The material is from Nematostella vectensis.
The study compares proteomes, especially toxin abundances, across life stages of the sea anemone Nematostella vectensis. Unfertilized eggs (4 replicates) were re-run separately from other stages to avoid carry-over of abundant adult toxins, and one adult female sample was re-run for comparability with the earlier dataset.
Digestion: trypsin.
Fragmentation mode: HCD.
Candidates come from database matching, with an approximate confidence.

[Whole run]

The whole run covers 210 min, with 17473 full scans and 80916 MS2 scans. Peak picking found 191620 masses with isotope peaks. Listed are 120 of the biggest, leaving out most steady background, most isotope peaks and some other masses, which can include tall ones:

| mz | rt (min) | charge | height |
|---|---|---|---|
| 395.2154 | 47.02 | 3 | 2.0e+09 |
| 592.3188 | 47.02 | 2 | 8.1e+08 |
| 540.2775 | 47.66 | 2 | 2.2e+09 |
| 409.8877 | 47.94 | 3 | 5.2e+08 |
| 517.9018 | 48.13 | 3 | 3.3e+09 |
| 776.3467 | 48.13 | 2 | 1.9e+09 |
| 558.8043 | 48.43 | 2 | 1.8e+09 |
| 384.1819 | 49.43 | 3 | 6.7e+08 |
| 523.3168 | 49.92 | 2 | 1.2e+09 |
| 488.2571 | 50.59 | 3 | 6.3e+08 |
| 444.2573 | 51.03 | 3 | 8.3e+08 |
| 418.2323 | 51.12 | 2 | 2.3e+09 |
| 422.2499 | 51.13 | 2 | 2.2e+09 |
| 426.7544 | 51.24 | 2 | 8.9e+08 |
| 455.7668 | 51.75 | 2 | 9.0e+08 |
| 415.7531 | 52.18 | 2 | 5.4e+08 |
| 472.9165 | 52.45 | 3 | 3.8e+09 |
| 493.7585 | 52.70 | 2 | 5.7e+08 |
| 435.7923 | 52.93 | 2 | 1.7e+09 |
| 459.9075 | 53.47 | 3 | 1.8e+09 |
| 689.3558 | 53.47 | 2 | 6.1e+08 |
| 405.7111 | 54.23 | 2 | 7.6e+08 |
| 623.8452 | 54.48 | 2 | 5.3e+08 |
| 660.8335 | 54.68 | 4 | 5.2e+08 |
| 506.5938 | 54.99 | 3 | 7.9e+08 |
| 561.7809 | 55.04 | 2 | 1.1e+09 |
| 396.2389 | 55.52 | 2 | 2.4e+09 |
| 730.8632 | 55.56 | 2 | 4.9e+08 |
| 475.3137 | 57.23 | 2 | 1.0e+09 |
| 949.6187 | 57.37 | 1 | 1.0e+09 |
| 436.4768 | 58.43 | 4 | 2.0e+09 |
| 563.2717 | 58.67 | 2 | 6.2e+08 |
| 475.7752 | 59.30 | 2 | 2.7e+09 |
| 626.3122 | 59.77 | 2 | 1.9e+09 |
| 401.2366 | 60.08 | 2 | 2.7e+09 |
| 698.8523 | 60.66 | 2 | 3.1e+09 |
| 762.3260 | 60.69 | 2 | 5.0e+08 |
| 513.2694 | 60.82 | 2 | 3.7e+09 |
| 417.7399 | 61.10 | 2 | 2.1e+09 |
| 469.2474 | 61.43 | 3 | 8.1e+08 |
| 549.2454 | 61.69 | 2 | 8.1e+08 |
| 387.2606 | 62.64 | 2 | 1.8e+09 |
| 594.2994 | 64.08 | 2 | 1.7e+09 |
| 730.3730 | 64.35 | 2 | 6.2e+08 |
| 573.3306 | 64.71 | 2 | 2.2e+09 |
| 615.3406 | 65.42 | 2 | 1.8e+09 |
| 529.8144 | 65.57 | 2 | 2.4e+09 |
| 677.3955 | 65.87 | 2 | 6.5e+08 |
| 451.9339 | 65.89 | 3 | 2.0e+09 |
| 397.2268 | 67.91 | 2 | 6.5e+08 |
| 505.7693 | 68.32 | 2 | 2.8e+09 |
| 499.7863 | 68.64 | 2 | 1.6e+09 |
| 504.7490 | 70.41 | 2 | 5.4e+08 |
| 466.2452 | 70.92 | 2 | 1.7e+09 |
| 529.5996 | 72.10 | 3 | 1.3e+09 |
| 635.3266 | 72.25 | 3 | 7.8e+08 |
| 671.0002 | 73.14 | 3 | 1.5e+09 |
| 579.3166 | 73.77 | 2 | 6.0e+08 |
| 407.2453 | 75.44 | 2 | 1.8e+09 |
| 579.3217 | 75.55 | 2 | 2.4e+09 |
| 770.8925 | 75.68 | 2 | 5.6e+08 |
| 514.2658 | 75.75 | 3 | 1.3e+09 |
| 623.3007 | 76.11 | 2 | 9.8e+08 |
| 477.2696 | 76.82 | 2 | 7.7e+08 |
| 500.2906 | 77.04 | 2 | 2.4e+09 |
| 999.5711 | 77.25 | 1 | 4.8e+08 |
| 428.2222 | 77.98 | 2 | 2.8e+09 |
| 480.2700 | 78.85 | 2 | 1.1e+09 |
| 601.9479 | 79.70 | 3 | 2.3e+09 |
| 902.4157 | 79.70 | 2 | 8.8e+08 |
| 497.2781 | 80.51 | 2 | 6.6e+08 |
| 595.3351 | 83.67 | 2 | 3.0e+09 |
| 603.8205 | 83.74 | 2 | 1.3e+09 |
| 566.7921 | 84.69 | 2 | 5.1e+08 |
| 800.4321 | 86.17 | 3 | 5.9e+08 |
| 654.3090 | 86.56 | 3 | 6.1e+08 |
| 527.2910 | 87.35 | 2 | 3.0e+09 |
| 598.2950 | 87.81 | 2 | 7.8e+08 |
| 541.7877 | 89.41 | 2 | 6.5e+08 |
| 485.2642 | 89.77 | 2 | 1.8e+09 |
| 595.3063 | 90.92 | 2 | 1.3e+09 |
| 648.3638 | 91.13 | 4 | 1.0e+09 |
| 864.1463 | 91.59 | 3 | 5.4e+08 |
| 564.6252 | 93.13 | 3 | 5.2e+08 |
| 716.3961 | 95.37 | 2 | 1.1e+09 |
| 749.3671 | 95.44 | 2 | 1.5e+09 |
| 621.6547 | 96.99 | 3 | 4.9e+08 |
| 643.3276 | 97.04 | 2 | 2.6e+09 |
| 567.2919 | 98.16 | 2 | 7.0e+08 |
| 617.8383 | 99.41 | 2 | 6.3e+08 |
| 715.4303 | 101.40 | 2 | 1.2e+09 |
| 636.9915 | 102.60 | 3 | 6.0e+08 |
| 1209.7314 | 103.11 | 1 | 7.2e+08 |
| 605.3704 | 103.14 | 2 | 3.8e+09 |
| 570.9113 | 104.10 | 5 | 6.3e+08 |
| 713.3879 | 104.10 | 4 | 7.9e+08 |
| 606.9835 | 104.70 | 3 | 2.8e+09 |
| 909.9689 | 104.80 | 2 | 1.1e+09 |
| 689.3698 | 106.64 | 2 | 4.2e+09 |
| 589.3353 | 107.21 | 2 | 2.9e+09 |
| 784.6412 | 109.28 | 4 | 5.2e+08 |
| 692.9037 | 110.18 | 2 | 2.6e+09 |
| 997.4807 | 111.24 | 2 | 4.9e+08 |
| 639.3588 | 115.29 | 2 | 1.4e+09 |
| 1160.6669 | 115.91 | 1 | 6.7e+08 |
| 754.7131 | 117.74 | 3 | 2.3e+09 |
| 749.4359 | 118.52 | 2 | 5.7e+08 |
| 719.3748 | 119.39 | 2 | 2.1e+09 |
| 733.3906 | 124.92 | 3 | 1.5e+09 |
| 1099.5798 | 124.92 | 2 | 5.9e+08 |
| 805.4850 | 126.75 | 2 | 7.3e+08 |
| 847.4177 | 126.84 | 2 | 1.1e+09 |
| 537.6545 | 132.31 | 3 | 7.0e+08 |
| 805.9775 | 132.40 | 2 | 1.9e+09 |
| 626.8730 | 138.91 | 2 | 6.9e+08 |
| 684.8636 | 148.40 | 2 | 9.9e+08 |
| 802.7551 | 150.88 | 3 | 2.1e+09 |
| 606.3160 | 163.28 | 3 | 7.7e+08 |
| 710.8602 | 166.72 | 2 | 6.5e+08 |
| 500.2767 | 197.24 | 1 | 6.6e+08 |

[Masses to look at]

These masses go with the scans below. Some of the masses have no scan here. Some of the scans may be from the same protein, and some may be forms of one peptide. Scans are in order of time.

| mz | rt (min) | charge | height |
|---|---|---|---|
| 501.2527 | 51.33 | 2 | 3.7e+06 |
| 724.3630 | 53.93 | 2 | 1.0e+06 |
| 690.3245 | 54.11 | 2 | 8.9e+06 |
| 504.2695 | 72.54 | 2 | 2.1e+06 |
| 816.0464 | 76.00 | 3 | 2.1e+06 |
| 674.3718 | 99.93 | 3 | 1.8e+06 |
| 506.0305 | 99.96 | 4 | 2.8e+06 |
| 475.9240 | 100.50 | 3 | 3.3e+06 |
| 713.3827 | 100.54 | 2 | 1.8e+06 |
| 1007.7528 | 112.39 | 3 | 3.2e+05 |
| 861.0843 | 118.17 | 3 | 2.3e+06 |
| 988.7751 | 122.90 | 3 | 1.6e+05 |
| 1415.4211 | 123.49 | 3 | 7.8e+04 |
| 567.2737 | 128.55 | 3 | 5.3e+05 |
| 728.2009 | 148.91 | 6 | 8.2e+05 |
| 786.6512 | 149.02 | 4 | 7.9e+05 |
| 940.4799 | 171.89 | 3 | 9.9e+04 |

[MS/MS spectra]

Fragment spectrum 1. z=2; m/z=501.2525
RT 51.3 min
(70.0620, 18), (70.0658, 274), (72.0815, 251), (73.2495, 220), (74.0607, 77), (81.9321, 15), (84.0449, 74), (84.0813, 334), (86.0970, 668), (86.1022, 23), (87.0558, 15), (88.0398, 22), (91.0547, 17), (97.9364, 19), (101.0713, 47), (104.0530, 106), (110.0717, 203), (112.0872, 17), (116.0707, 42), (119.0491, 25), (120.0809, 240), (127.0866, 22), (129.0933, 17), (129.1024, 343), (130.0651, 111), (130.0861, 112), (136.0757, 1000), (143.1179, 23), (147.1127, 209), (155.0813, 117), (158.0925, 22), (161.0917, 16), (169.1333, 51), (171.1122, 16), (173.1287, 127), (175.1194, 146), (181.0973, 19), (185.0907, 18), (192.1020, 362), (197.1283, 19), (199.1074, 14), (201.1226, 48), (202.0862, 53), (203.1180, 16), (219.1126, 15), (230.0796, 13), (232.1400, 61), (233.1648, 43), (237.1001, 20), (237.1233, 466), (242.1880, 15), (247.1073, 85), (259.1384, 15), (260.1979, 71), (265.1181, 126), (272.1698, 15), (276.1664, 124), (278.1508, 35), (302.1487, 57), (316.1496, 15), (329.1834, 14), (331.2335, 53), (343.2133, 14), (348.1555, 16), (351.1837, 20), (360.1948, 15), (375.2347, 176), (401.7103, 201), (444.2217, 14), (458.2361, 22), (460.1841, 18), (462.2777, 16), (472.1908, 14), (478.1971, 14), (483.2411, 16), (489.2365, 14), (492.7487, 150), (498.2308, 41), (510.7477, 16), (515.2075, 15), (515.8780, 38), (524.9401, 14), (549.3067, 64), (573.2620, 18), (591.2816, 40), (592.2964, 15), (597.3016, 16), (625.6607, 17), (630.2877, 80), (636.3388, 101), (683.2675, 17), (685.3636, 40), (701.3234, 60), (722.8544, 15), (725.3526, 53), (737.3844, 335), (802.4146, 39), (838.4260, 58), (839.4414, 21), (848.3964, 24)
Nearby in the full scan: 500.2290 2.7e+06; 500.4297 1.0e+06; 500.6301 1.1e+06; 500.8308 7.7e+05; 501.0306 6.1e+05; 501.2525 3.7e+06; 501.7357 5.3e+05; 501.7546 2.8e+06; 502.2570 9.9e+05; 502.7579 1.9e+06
Likeliest peptide: YTTSSMAIK
Estimated confidence: 99%
From: Asparagine synthetase [glutamine-hydrolyzing] (NEMVEDRAFT_v1g163815, A7RXD3)
Annotation:
m/z 136.0757: imm. Y
m/z 86.0970: imm. L/I
m/z 237.1233: a2
m/z 129.1024: y1-H2O
m/z 737.3844: y7
m/z 84.0813: imm. K-NH3
m/z 147.1127: y1
m/z 265.1181: b2
m/z 130.0861: y1-NH3
m/z 104.0530: imm. M
m/z 636.3388: y6
m/z 247.1073: b2-H2O
m/z 74.0607: imm. T
m/z 260.1979: y2
m/z 549.3067: y5
m/z 838.4260: y8
m/z 331.2335: y3
m/z 348.1555: b3-H2O
m/z 462.2777: y4
m/z 242.1880: y2-H2O
m/z 360.1948: y7-H2O++

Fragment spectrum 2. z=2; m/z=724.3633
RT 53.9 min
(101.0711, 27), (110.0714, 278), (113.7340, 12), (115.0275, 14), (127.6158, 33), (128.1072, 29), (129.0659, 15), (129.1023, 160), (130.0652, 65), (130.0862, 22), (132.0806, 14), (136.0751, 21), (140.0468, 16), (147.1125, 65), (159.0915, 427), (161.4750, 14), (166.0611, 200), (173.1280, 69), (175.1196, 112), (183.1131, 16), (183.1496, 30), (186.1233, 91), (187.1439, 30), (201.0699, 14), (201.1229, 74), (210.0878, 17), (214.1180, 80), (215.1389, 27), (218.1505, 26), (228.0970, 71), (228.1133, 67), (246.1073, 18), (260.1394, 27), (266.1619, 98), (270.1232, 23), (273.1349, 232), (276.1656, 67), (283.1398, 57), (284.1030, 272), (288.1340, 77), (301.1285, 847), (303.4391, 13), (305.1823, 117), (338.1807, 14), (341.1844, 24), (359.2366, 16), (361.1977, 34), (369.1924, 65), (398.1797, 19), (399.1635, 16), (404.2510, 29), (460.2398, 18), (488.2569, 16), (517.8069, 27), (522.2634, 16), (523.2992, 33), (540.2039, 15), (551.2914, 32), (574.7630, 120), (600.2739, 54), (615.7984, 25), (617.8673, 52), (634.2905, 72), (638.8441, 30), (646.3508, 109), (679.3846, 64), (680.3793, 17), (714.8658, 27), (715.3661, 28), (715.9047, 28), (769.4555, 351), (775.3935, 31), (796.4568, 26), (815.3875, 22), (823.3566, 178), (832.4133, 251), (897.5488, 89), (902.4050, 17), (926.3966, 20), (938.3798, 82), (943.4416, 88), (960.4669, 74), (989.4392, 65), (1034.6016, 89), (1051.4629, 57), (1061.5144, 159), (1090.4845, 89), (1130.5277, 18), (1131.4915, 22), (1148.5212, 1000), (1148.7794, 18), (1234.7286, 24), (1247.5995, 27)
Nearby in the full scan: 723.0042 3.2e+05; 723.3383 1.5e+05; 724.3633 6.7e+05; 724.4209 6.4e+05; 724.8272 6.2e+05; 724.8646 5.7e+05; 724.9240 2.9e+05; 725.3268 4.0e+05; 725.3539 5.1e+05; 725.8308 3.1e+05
Likeliest peptide: VTWTQGEGGQVSAK
Estimated confidence: 99%
From: Chromo domain-containing protein (NEMVEDRAFT_v1g158808, A7RHT1)
Annotation:
m/z 159.0915: imm. W
m/z 832.4133: y9
m/z 129.1023: y1-H2O
m/z 1061.5144: y11
m/z 305.1823: y3
m/z 646.3508: y7
m/z 943.4416: y10-NH3
m/z 201.1229: b2
m/z 960.4669: y10
m/z 173.1280: a2
m/z 147.1125: y1
m/z 369.1924: b3-H2O
m/z 775.3935: y8
m/z 404.2510: y4
m/z 715.3661: prec-H2O++
m/z 101.0711: imm. Q
m/z 1247.5995: y12
m/z 218.1505: y2
m/z 615.7984: y12-NH3++
m/z 815.3875: y9-NH3
m/z 130.0862: y1-NH3
m/z 488.2569: b4
m/z 522.2634: y11-H2O++
m/z 183.1131: b2-H2O
Probable second peptide in the scan: NVSLHKPALEALR/2 at m/z 724.42, with y1 175.1196, b2 214.1180, y3 359.2366, b5 551.2914, b6 679.3846, y7 769.4555, y8 897.5488, y11 1234.7286

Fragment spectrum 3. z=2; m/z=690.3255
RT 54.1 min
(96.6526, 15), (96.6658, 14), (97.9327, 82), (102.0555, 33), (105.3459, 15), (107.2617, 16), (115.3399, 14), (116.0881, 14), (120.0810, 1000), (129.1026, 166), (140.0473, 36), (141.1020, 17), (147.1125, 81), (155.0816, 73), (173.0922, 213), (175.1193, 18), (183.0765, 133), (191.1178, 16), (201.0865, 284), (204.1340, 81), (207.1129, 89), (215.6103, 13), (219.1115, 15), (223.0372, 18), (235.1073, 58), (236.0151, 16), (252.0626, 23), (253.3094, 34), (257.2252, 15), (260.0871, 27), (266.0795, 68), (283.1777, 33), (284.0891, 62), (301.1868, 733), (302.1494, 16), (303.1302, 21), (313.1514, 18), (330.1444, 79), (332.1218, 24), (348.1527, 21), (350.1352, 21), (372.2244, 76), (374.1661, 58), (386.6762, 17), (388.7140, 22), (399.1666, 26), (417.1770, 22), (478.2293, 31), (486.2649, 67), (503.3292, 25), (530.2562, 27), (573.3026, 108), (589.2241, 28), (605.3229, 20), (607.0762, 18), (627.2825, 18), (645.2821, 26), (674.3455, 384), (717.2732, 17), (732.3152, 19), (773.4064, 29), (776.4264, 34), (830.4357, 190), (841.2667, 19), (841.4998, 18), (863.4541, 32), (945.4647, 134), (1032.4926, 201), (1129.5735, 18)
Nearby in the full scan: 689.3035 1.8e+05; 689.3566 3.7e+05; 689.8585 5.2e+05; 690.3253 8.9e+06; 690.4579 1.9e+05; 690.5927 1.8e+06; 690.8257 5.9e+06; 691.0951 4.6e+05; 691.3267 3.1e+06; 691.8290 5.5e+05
Likeliest peptide: EAFSDGVTSNAPGK
Estimated confidence: 99%
From: Asparagine synthetase [glutamine-hydrolyzing] (NEMVEDRAFT_v1g163815, A7RXD3)
Annotation:
m/z 120.0810: imm. F
m/z 301.1868: y3
m/z 674.3455: y7
m/z 201.0865: b2
m/z 173.0922: a2
m/z 1032.4926: y11
m/z 830.4357: y9
m/z 129.1026: y1-H2O
m/z 945.4647: y10
m/z 183.0765: b2-H2O
m/z 573.3026: y6
m/z 207.1129: internal FS-CO
m/z 147.1125: y1
m/z 204.1340: y2
m/z 330.1444: b3-H2O
m/z 372.2244: y4
m/z 155.0816: internal PG
m/z 486.2649: y5
m/z 235.1073: internal FS
m/z 374.1661: internal TSNA
m/z 102.0555: a1
m/z 283.1777: y3-H2O
m/z 773.4064: y8
m/z 589.2241: b6-H2O
m/z 260.0871: internal SDG
m/z 332.1218: internal FSD-H2O
m/z 417.1770: b4-H2O
m/z 350.1352: internal FSD
m/z 303.1302: internal TSN
m/z 348.1527: b3
m/z 191.1178: internal AF-CO
m/z 219.1115: internal AF

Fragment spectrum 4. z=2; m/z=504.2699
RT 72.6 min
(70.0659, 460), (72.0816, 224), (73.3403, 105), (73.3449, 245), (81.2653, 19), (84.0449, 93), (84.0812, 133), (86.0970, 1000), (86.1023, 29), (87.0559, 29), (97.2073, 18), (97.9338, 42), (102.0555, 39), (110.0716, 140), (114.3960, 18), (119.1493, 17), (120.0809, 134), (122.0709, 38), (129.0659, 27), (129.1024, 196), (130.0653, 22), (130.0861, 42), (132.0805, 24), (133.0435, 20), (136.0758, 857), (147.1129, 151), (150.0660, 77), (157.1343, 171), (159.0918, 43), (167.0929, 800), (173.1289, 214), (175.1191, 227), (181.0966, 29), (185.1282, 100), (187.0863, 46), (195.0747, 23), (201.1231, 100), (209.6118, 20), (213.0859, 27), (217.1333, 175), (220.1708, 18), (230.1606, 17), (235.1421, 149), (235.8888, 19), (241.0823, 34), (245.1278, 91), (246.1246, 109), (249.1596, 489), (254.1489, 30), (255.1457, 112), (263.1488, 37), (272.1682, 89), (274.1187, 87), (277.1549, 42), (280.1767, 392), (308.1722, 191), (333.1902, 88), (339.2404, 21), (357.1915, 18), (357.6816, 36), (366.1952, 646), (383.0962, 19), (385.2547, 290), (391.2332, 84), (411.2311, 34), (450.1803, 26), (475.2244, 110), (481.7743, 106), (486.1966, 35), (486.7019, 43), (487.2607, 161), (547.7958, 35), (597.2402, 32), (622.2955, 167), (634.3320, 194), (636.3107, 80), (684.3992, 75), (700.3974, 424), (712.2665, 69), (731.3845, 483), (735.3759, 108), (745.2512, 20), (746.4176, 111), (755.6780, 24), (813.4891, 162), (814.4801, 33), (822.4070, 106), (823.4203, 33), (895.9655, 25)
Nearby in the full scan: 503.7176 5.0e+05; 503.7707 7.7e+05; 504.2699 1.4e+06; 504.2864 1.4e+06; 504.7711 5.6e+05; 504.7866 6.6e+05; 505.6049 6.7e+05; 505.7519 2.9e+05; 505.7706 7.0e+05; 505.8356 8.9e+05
Likeliest peptide: LYPFNTPR
Estimated confidence: 95%
From: Asparagine synthetase [glutamine-hydrolyzing] (NEMVEDRAFT_v1g163815, A7RXD3)
Annotation:
m/z 86.0970: imm. L/I
m/z 136.0758: imm. Y
m/z 366.1952: y6++
m/z 249.1596: a2
m/z 731.3845: y6
m/z 70.0659: imm. P
m/z 175.1191: y1
m/z 634.3320: y5
m/z 217.1333: internal PF-CO
m/z 487.2607: y4
m/z 120.0809: imm. F
m/z 255.1457: y2-NH3
m/z 245.1278: internal PF
m/z 277.1549: b2
m/z 357.6816: y6-NH3++
m/z 87.0559: imm. N
m/z 357.1915: y6-H2O++

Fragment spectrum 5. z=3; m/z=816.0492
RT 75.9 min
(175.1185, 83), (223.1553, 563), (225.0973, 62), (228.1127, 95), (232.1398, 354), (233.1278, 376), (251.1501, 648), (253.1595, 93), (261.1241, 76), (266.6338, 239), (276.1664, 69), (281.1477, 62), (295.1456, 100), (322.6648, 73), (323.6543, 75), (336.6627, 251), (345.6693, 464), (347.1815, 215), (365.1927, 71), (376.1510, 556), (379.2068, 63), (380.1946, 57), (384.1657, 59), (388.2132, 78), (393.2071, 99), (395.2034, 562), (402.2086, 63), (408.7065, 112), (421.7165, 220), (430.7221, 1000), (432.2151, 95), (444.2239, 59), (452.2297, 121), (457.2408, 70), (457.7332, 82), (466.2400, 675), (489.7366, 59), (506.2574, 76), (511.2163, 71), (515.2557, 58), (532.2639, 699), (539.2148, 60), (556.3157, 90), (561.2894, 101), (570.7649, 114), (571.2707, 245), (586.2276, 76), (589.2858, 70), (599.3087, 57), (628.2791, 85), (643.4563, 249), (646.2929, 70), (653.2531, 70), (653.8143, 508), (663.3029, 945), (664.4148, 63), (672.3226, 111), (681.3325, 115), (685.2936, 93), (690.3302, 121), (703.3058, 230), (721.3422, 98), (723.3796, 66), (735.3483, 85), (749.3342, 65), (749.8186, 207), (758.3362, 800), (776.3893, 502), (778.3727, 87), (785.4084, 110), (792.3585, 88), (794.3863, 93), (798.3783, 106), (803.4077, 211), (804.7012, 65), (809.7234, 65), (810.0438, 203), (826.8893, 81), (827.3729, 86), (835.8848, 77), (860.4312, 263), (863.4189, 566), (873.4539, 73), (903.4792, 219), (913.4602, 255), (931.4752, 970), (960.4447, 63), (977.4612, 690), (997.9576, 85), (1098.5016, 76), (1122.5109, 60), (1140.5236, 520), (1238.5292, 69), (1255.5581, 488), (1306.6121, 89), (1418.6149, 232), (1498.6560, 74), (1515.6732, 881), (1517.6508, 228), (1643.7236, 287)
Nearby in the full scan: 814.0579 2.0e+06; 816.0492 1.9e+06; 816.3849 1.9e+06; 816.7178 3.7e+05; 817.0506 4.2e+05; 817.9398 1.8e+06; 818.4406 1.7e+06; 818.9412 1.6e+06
Likeliest peptide: HLNSHTLGAPYDYNSLMHYGR
Estimated confidence: 99%
From: Metalloendopeptidase (NEMVEDRAFT_v1g7293, A7T4M8)
Annotation:
m/z 430.7221: b8++
m/z 931.4752: b9
m/z 663.3029: y5
m/z 1515.6732: y12
m/z 758.3362: y12++
m/z 532.2639: y4
m/z 977.4612: y8
m/z 466.2400: b9++
m/z 251.1501: b2
m/z 863.4189: y7
m/z 223.1553: a2
m/z 395.2034: y3
m/z 376.1510: internal PYD
m/z 1140.5236: y9
m/z 653.8143: b12++
m/z 776.3893: y6
m/z 1255.5581: y10
m/z 345.6693: b6++
m/z 233.1278: internal PY-CO
m/z 232.1398: y2
m/z 1643.7236: y14
m/z 860.4312: b8
m/z 913.4602: b9-H2O
m/z 336.6627: b6-H2O++
m/z 571.2707: b5-H2O
m/z 266.6338: y4++
m/z 1418.6149: y11
m/z 421.7165: b8-H2O++
m/z 903.4792: a9
m/z 347.1815: b3-H2O
m/z 803.4077: b7
m/z 749.8186: y12-NH3++
m/z 810.0438: prec-H2O+++
m/z 690.3302: b6
m/z 452.2297: b4
m/z 570.7649: y9++
m/z 672.3226: b6-H2O
m/z 785.4084: b7-H2O
m/z 561.2894: a5
m/z 295.1456: b5++
m/z 393.2071: b7-H2O++
m/z 432.2151: y7++
m/z 1306.6121: b12
m/z 792.3585: b14++
m/z 827.3729: b15-NH3++
m/z 735.3483: b13++
m/z 997.9576: y17++
m/z 628.2791: y10++
m/z 175.1185: y1
m/z 457.7332: b9-NH3++
m/z 835.8848: b15++
m/z 506.2574: b10-NH3++
m/z 1098.5016: y19++
m/z 261.1241: internal PY
m/z 1498.6560: y12-NH3
m/z 365.1927: b3
m/z 589.2858: b5
m/z 653.2531: internal PYDYN
m/z 457.2408: b9-H2O++
m/z 1238.5292: y10-NH3
m/z 749.3342: y12-H2O++
m/z 960.4447: y8-NH3
m/z 402.2086: b7++
m/z 225.0973: internal SH
m/z 539.2148: internal PYDY
m/z 1122.5109: y9-H2O

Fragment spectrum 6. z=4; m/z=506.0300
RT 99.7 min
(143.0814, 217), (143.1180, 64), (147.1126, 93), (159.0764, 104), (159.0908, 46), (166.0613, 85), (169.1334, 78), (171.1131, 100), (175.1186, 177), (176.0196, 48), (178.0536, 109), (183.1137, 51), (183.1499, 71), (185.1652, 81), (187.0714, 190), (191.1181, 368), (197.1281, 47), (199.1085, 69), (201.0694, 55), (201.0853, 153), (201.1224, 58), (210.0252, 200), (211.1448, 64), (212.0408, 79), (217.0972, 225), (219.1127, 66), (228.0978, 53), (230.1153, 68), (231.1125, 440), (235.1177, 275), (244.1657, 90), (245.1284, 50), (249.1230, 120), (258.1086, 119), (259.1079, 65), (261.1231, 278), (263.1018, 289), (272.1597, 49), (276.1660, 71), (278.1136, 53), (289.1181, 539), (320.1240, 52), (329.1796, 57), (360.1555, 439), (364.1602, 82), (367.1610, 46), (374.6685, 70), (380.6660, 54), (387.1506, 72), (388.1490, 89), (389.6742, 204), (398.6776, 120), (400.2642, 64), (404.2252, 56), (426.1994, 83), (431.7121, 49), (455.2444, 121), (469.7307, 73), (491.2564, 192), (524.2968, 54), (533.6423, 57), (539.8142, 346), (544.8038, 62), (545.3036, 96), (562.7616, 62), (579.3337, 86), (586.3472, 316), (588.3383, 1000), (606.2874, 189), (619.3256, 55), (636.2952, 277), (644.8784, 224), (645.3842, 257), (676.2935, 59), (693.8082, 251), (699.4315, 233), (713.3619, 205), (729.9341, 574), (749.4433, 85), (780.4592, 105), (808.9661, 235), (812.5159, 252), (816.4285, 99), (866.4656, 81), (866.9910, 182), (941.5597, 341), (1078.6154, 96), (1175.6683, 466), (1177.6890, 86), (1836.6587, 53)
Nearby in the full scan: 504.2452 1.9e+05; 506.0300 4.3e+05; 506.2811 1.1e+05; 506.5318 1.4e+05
Likeliest peptide: AAFDGTGLLPHEILWRPK
Estimated confidence: 99%
From: Asparagine synthetase [glutamine-hydrolyzing] (NEMVEDRAFT_v1g163815, A7RXD3)
Annotation:
m/z 588.3383: y9++
m/z 729.9341: y12++
m/z 1175.6683: y9
m/z 539.8142: y8++
m/z 941.5597: y7
m/z 586.3472: y4
m/z 645.3842: y10++ 13C
m/z 812.5159: y6
m/z 808.9661: y14++
m/z 699.4315: y5
m/z 644.8784: y10++
m/z 143.0814: b2
m/z 780.4592: y13++
m/z 1078.6154: y8
m/z 147.1126: y1
m/z 244.1657: y2
m/z 579.3337: y9-H2O++
m/z 364.1602: internal PHE
m/z 400.2642: y3
m/z 329.1796: internal GTGL
m/z 320.1240: internal FDG
m/z 272.1597: internal TGL
m/z 159.0908: imm. W

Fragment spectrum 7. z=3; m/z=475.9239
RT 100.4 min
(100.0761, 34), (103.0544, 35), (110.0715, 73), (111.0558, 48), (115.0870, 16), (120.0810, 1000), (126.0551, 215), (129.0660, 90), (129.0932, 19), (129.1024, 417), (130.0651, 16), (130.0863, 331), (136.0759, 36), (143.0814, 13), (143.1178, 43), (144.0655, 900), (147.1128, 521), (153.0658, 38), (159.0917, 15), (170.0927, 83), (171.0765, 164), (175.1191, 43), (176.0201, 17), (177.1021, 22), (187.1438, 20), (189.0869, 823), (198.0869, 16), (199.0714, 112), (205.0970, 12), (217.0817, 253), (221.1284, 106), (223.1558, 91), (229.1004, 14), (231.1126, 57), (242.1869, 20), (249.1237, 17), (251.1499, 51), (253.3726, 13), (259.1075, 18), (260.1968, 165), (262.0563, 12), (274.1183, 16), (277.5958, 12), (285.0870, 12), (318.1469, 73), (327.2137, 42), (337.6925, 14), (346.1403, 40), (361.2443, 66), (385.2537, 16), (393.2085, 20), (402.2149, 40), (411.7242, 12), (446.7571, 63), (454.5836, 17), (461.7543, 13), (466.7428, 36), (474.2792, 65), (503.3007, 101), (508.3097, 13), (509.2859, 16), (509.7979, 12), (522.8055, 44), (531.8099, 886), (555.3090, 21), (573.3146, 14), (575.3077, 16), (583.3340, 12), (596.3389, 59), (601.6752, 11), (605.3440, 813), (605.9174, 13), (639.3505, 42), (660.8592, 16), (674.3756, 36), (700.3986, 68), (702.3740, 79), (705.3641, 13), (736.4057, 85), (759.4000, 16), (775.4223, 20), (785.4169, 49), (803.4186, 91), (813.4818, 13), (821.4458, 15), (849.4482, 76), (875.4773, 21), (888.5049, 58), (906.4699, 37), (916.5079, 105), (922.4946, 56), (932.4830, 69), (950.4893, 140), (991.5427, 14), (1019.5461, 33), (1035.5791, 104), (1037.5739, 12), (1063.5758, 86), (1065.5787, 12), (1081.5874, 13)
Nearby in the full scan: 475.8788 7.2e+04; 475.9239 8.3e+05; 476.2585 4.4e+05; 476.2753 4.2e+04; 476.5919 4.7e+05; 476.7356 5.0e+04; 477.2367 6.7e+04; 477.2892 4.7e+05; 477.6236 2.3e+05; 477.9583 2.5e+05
Likeliest peptide: DTFGIRPMFTLK
Estimated confidence: 99%
From: Asparagine synthetase [glutamine-hydrolyzing] (NEMVEDRAFT_v1g163815, A7RXD3)
Annotation:
m/z 120.0810: imm. F
m/z 531.8099: y9++
m/z 189.0869: a2
m/z 605.3440: y10++
m/z 147.1128: y1
m/z 129.1024: y1-H2O
m/z 130.0863: y1-NH3
m/z 217.0817: b2
m/z 260.1968: y2
m/z 199.0714: b2-H2O
m/z 221.1284: internal TF-CO
m/z 503.3007: y8++
m/z 736.4057: y6
m/z 361.2443: y3
m/z 474.2792: internal FGIR
m/z 446.7571: y7++
m/z 596.3389: y10-H2O++
m/z 231.1126: internal TF-H2O
m/z 522.8055: y9-H2O++
m/z 639.3505: y5
m/z 327.2137: internal GIR
m/z 346.1403: b3-H2O
m/z 177.1021: internal FG-CO
m/z 875.4773: y7-NH3
m/z 242.1869: y2-H2O
m/z 249.1237: internal TF
m/z 229.1004: internal PM
m/z 508.3097: y4
m/z 205.0970: internal FG

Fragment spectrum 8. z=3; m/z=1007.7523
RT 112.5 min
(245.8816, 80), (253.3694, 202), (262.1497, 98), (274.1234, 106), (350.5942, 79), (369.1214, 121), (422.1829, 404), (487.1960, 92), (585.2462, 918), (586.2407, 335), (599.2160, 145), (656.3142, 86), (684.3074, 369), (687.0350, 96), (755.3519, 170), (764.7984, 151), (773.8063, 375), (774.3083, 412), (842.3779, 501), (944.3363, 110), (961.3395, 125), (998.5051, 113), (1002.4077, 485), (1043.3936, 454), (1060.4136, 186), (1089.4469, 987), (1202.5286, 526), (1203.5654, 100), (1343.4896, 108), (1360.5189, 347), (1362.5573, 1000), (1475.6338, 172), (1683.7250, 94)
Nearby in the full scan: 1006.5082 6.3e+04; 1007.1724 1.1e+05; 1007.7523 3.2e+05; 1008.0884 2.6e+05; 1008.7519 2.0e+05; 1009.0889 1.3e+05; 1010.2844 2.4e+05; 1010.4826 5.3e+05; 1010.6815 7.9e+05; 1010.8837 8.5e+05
Likeliest peptide: QPC[+57.0215]ETC[+57.0215]ANVGENWLC[+57.0215]LSC[+57.0215]SAVYC[+57.0215]SR
Estimated confidence: 99%
From: UBP-type domain-containing protein (NEMVEDRAFT_v1g239997, A7RQL5)
Annotation:
m/z 1362.5573: y11
m/z 1089.4469: y9
m/z 585.2462: y4
m/z 1202.5286: y10
m/z 842.3779: y7
m/z 1002.4077: y8
m/z 1043.3936: b9-NH3
m/z 422.1829: y3
m/z 684.3074: y5
m/z 1360.5189: b12
m/z 1060.4136: b9
m/z 1475.6338: y12
m/z 755.3519: y6
m/z 599.2160: b5-NH3
m/z 961.3395: b8
m/z 369.1214: b3-NH3
m/z 944.3363: b8-NH3
m/z 1343.4896: b12-NH3
m/z 262.1497: y2

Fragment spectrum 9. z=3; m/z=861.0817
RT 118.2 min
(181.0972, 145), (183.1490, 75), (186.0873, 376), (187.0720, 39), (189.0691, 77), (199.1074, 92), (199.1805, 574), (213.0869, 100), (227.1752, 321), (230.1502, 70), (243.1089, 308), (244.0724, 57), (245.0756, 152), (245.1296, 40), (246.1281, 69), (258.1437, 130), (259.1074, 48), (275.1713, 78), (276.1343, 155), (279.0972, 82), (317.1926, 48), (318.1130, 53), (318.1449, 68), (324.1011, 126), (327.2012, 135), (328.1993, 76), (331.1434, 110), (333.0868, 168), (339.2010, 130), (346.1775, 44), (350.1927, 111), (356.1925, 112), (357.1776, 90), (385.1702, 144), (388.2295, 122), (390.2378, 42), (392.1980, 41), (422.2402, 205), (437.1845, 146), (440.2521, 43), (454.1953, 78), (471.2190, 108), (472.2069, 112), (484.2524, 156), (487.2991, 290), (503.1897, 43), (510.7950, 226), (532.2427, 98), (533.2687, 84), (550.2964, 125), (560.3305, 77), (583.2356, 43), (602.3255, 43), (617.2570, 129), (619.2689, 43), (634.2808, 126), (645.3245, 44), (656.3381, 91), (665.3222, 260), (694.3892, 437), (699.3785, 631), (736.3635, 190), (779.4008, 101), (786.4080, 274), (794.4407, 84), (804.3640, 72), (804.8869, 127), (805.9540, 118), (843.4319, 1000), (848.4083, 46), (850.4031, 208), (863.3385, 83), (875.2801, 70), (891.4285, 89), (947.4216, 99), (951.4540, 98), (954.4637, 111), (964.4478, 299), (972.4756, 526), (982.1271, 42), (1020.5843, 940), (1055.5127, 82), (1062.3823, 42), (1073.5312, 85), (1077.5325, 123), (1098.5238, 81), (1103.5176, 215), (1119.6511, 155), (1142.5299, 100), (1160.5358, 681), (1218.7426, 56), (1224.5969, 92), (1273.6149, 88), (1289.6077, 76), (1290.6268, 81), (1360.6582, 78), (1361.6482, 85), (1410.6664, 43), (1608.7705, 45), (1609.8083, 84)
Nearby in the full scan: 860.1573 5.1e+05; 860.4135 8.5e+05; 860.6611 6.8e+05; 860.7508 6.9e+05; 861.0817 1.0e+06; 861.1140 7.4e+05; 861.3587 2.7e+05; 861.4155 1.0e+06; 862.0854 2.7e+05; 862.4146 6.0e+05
Likeliest peptide: NAGIDYPIQTFSIGMEGSPDVAAAR at M+1
Estimated confidence: 98%
From: Asparagine synthetase [glutamine-hydrolyzing] (NEMVEDRAFT_v1g163815, A7RXD3)
Annotation:
m/z 843.4319: y9
m/z 1160.5358: y12
m/z 699.3785: y7
m/z 972.4756: b9
m/z 186.0873: b2
m/z 243.1089: b3
m/z 487.2991: y5
m/z 786.4080: y8
m/z 1103.5176: y11
m/z 258.1437: internal SIG
m/z 339.2010: internal PIQ
m/z 617.2570: b6-NH3
m/z 804.8869: y16++
m/z 634.2808: b6
m/z 388.2295: y4
m/z 356.1925: b4
m/z 350.1927: y7++
m/z 954.4637: b9-H2O
m/z 471.2190: b5
m/z 213.0869: internal PD
m/z 1142.5299: y12-H2O
m/z 1224.5969: y24-H2O++
m/z 357.1776: internal AGID
m/z 1273.6149: y13
m/z 1073.5312: b10
m/z 1055.5127: y20++
m/z 279.0972: internal DY
m/z 1290.6268: prec++
m/z 1360.6582: y14
m/z 454.1953: b5-NH3
m/z 189.0691: internal GM
m/z 1289.6077: b12-H2O
m/z 328.1993: a4
m/z 318.1130: internal GME
m/z 317.1926: y3
m/z 1608.7705: b15
m/z 602.3255: y6
m/z 440.2521: internal PIQT
m/z 187.0720: internal EG

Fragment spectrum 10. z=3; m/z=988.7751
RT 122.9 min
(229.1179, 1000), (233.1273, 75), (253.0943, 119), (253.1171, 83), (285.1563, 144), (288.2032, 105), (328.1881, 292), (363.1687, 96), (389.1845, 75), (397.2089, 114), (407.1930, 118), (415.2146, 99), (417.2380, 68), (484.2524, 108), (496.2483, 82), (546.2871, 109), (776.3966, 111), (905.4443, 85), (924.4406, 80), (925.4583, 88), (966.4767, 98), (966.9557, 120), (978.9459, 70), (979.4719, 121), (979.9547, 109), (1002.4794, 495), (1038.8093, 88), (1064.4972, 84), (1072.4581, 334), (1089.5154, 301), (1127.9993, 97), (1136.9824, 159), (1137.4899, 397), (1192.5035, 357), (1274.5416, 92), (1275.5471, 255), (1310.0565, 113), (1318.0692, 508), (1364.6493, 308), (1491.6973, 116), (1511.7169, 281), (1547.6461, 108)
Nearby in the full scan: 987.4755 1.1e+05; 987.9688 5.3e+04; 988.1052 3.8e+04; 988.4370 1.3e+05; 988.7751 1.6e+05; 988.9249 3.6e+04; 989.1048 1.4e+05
Likeliest peptide: DLVSFQEGYC[+57.0215]DHFFQSPEMVEEIR at M+2
Estimated confidence: 99%
From: Uncharacterized protein (NEMVEDRAFT_v1g213637, A7SKE3)
Annotation:
m/z 229.1179: b2
m/z 1318.0692: y21++
m/z 1002.4794: y8
m/z 1137.4899: y18++ 13C
m/z 1192.5035: y19-NH3++
m/z 1072.4581: y17++
m/z 1364.6493: y11
m/z 1089.5154: y9
m/z 328.1881: b3
m/z 1511.7169: y12
m/z 1136.9824: y18++
m/z 253.0943: internal DH
m/z 397.2089: b4-H2O
m/z 776.3966: y6
m/z 546.2871: y4
m/z 288.2032: y2
m/z 415.2146: b4
m/z 1127.9993: y18-H2O++
m/z 363.1687: internal SFQ
m/z 1274.5416: y20++
m/z 905.4443: y7
m/z 417.2380: y3

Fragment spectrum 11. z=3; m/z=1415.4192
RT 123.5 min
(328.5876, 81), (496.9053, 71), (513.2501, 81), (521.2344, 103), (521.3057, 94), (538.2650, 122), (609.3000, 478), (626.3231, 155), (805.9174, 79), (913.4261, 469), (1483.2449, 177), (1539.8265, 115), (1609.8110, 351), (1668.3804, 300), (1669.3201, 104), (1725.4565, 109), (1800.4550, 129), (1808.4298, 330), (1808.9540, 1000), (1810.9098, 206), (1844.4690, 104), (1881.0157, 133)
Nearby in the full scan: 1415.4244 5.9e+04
Likeliest peptide: no reliable match

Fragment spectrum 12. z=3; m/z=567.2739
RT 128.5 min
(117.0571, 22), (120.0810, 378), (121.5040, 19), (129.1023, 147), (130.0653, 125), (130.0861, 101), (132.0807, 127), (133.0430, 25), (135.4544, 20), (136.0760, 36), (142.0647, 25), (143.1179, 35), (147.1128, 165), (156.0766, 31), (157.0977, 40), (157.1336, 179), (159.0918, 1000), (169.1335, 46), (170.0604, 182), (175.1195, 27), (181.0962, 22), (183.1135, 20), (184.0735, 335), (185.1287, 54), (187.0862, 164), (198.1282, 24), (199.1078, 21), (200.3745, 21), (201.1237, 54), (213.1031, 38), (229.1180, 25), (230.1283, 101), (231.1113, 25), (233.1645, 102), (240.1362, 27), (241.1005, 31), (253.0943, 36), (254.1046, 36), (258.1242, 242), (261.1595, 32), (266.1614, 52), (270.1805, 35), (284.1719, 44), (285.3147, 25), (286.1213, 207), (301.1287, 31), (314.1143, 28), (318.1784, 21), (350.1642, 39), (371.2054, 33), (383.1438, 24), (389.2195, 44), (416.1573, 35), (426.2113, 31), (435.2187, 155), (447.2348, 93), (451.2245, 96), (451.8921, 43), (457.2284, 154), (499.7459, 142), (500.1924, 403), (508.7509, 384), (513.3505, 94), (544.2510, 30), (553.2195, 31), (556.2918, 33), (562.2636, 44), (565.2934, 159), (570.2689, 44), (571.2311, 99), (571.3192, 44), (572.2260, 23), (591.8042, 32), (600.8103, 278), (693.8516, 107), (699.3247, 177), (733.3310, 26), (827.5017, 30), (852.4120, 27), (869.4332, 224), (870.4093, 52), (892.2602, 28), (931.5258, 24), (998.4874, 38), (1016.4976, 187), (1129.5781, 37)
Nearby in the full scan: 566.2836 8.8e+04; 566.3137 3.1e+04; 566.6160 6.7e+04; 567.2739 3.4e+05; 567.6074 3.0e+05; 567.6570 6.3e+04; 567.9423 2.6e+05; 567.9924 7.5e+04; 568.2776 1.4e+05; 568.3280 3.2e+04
Likeliest peptide: C[+39.9949]GIWAIFGIHDYHK
Estimated confidence: 70%
Close rivals: anything else, probability 30%
From: Asparagine synthetase [glutamine-hydrolyzing] (NEMVEDRAFT_v1g163815, A7RXD3), if the peptide is right
Annotation:
m/z 159.0918: imm. W
m/z 500.1924: b4
m/z 508.7509: y8++
m/z 120.0810: imm. F
m/z 600.8103: y10++
m/z 258.1242: internal WA
m/z 869.4332: y7
m/z 286.1213: a3
m/z 1016.4976: y8
m/z 157.1336: internal AI-CO
m/z 699.3247: y5
m/z 147.1128: y1
m/z 565.2934: y9++
m/z 435.2187: y7++
m/z 129.1023: y1-H2O
m/z 499.7459: y8-H2O++
m/z 693.8516: y11++
m/z 233.1645: internal IF-CO
m/z 230.1283: internal WA-CO
m/z 130.0861: y1-NH3
m/z 571.2311: b5
m/z 447.2348: y3
m/z 185.1287: internal AI
m/z 266.1614: y2-H2O
m/z 870.4093: b8-H2O
m/z 389.2195: internal AIFG
m/z 562.2636: y4
m/z 284.1719: y2
m/z 350.1642: y5++
m/z 998.4874: y8-H2O
m/z 1129.5781: y9
m/z 136.0760: imm. Y
m/z 253.0943: internal HD
m/z 416.1573: internal HDY
m/z 371.2054: internal IWA
m/z 556.2918: y9-H2O++
m/z 591.8042: y10-H2O++
m/z 261.1595: internal IF
m/z 426.2113: y7-H2O++
m/z 553.2195: b5-H2O
m/z 301.1287: internal YH
m/z 544.2510: y4-H2O
m/z 314.1143: b3
m/z 852.4120: y7-NH3
m/z 318.1784: internal IFG

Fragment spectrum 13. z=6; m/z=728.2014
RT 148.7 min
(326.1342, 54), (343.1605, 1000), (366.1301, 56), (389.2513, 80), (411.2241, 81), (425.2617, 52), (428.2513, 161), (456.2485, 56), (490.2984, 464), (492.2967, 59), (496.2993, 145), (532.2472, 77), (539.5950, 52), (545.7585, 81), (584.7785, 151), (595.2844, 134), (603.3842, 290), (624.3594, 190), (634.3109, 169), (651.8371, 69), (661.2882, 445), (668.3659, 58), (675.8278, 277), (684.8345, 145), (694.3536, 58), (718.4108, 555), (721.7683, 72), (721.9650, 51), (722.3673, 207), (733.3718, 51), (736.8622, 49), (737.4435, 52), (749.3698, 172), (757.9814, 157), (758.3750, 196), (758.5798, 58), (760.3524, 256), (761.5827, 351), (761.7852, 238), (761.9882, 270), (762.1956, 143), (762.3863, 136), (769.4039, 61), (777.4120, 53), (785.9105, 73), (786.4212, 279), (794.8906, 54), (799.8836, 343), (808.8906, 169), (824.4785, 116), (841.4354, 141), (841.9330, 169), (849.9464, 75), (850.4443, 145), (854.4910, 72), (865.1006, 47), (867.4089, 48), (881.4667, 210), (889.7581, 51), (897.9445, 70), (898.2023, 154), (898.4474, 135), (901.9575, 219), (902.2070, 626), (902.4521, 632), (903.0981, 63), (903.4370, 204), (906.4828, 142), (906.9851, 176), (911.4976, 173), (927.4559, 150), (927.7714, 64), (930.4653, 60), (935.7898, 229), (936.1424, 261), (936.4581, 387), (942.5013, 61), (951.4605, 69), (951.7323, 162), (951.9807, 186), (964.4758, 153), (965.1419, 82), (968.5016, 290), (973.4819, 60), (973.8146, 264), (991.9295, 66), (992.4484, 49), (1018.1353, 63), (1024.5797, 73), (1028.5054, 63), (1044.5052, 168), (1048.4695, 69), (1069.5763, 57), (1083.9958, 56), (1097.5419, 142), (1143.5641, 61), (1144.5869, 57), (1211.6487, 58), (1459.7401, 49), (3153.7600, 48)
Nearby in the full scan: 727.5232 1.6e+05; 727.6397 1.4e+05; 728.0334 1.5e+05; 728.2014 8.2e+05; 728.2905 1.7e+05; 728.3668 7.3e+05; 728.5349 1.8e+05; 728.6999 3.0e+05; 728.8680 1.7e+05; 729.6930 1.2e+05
Likeliest peptide: VAAHIGSEHHEVTFTPEEGIQALHDVIYALESYDITTIR at M+2
Estimated confidence: 90%
From: Asparagine synthetase [glutamine-hydrolyzing] (NEMVEDRAFT_v1g163815, A7RXD3)
Annotation:
m/z 902.4521: b9
m/z 718.4108: y6
m/z 490.2984: y4
m/z 799.8836: b15-H2O++
m/z 603.3842: y5
m/z 968.5016: y8
m/z 675.8278: b13-H2O++
m/z 973.8146: b27+++ 13C
m/z 935.7898: b26+++
m/z 881.4667: y7
m/z 758.3750: b14++
m/z 749.3698: b14-H2O++
m/z 634.3109: b12++
m/z 808.8906: b15++
m/z 584.7785: b11++
m/z 684.8345: b13++
m/z 1097.5419: y9
m/z 389.2513: y3
m/z 951.4605: y8-NH3
m/z 973.4819: b27+++
m/z 492.2967: b5
m/z 366.1301: internal SYD
m/z 539.5950: b15+++
m/z 1459.7401: b27++

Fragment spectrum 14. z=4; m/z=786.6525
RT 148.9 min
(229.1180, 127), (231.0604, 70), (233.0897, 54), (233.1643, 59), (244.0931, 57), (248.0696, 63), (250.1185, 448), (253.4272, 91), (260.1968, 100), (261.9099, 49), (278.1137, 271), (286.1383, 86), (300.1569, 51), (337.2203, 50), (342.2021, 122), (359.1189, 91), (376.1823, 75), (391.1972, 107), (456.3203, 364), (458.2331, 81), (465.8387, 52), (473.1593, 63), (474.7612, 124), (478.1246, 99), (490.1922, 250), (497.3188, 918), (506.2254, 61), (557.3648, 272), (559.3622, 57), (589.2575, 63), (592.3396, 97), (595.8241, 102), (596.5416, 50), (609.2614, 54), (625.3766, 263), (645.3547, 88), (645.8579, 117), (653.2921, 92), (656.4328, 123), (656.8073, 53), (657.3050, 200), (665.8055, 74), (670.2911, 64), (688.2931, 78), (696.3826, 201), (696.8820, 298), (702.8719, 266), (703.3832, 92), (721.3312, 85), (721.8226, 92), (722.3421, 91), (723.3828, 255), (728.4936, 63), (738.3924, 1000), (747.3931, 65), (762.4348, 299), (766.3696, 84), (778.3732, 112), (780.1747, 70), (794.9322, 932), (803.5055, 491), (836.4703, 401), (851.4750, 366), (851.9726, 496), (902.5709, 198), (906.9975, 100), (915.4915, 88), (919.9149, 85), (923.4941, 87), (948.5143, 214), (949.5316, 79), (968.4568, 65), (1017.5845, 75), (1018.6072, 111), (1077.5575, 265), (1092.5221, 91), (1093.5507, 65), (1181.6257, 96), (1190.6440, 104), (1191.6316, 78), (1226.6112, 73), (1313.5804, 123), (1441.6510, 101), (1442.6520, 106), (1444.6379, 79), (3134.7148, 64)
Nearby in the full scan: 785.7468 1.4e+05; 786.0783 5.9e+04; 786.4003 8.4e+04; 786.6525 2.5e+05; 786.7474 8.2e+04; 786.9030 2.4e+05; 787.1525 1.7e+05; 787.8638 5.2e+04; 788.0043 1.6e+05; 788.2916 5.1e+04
Likeliest peptide: unassigned

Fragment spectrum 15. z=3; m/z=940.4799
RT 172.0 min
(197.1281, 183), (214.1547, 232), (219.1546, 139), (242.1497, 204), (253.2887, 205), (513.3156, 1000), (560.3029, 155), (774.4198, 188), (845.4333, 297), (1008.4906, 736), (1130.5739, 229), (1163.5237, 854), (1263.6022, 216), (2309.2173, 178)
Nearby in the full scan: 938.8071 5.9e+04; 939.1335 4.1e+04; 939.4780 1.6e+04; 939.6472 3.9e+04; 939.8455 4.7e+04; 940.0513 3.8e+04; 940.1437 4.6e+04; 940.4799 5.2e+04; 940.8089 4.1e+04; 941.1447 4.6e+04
Likeliest peptide: SPLYVDGLLDGIEALVNDC[+57.0215]NFPQLR at M+1
Estimated confidence: 90%
From: non-specific serine/threonine protein kinase (NEMVEDRAFT_v1g10896, A7SW88)
Annotation:
m/z 513.3156: y4
m/z 1163.5237: y9
m/z 845.4333: b8
m/z 214.1547: internal QL-CO
m/z 1130.5739: b11
m/z 242.1497: internal QL
m/z 774.4198: y6
m/z 560.3029: b5

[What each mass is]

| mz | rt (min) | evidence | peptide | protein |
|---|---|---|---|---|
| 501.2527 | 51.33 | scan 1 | YTTSSMAIK | Asparagine synthetase [glutamine-hydrolyzing] (A7RXD3) |
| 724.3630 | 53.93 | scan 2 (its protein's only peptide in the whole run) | VTWTQGEGGQVSAK | Chromo domain-containing protein (A7RHT1) (rests on one peptide) |
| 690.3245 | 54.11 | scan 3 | EAFSDGVTSNAPGK | Asparagine synthetase [glutamine-hydrolyzing] (A7RXD3) |
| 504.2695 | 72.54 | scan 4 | LYPFNTPR | Asparagine synthetase [glutamine-hydrolyzing] (A7RXD3) |
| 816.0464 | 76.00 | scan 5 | HLNSHTLGAPYDYNSLMHYGR | Metalloendopeptidase (A7T4M8) |
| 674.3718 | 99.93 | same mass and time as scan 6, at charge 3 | AAFDGTGLLPHEILWRPK | Asparagine synthetase [glutamine-hydrolyzing] (A7RXD3) |
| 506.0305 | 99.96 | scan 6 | AAFDGTGLLPHEILWRPK | Asparagine synthetase [glutamine-hydrolyzing] (A7RXD3) |
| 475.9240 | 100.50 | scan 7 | DTFGIRPMFTLK | Asparagine synthetase [glutamine-hydrolyzing] (A7RXD3) |
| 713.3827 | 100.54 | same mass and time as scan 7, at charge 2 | DTFGIRPMFTLK | Asparagine synthetase [glutamine-hydrolyzing] (A7RXD3) |
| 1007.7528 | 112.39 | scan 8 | QPC[+57.0215]ETC[+57.0215]ANVGENWLC[+57.0215]LSC[+57.0215]SAVYC[+57.0215]SR | UBP-type domain-containing protein (A7RQL5) |
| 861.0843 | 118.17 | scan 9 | NAGIDYPIQTFSIGMEGSPDVAAAR at M+1 | Asparagine synthetase [glutamine-hydrolyzing] (A7RXD3) |
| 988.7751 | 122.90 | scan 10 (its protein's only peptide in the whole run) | DLVSFQEGYC[+57.0215]DHFFQSPEMVEEIR at M+2 | Uncharacterized protein (A7SKE3) (rests on one peptide) |
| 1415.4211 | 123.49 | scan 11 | unknown | - |
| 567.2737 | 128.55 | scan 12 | C[+39.9949]GIWAIFGIHDYHK (uncertain) | Asparagine synthetase [glutamine-hydrolyzing] (A7RXD3), if the peptide is right |
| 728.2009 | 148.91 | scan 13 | VAAHIGSEHHEVTFTPEEGIQALHDVIYALESYDITTIR at M+2 | Asparagine synthetase [glutamine-hydrolyzing] (A7RXD3) |
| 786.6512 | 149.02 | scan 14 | unknown | - |
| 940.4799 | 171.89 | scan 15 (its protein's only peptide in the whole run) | SPLYVDGLLDGIEALVNDC[+57.0215]NFPQLR at M+1 | non-specific serine/threonine protein kinase (A7SW88) (rests on one peptide) |

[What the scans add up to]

- Scans 1, 3, 4, 6, 7, 9 and 13: 7 peptides of Asparagine synthetase [glutamine-hydrolyzing] (NEMVEDRAFT_v1g163815, A7RXD3). These scans cover residues 16-24, 137-148, 273-297, 299-337, 447-478 and 503-510 of its 555 residues. Scan 12 may belong here too.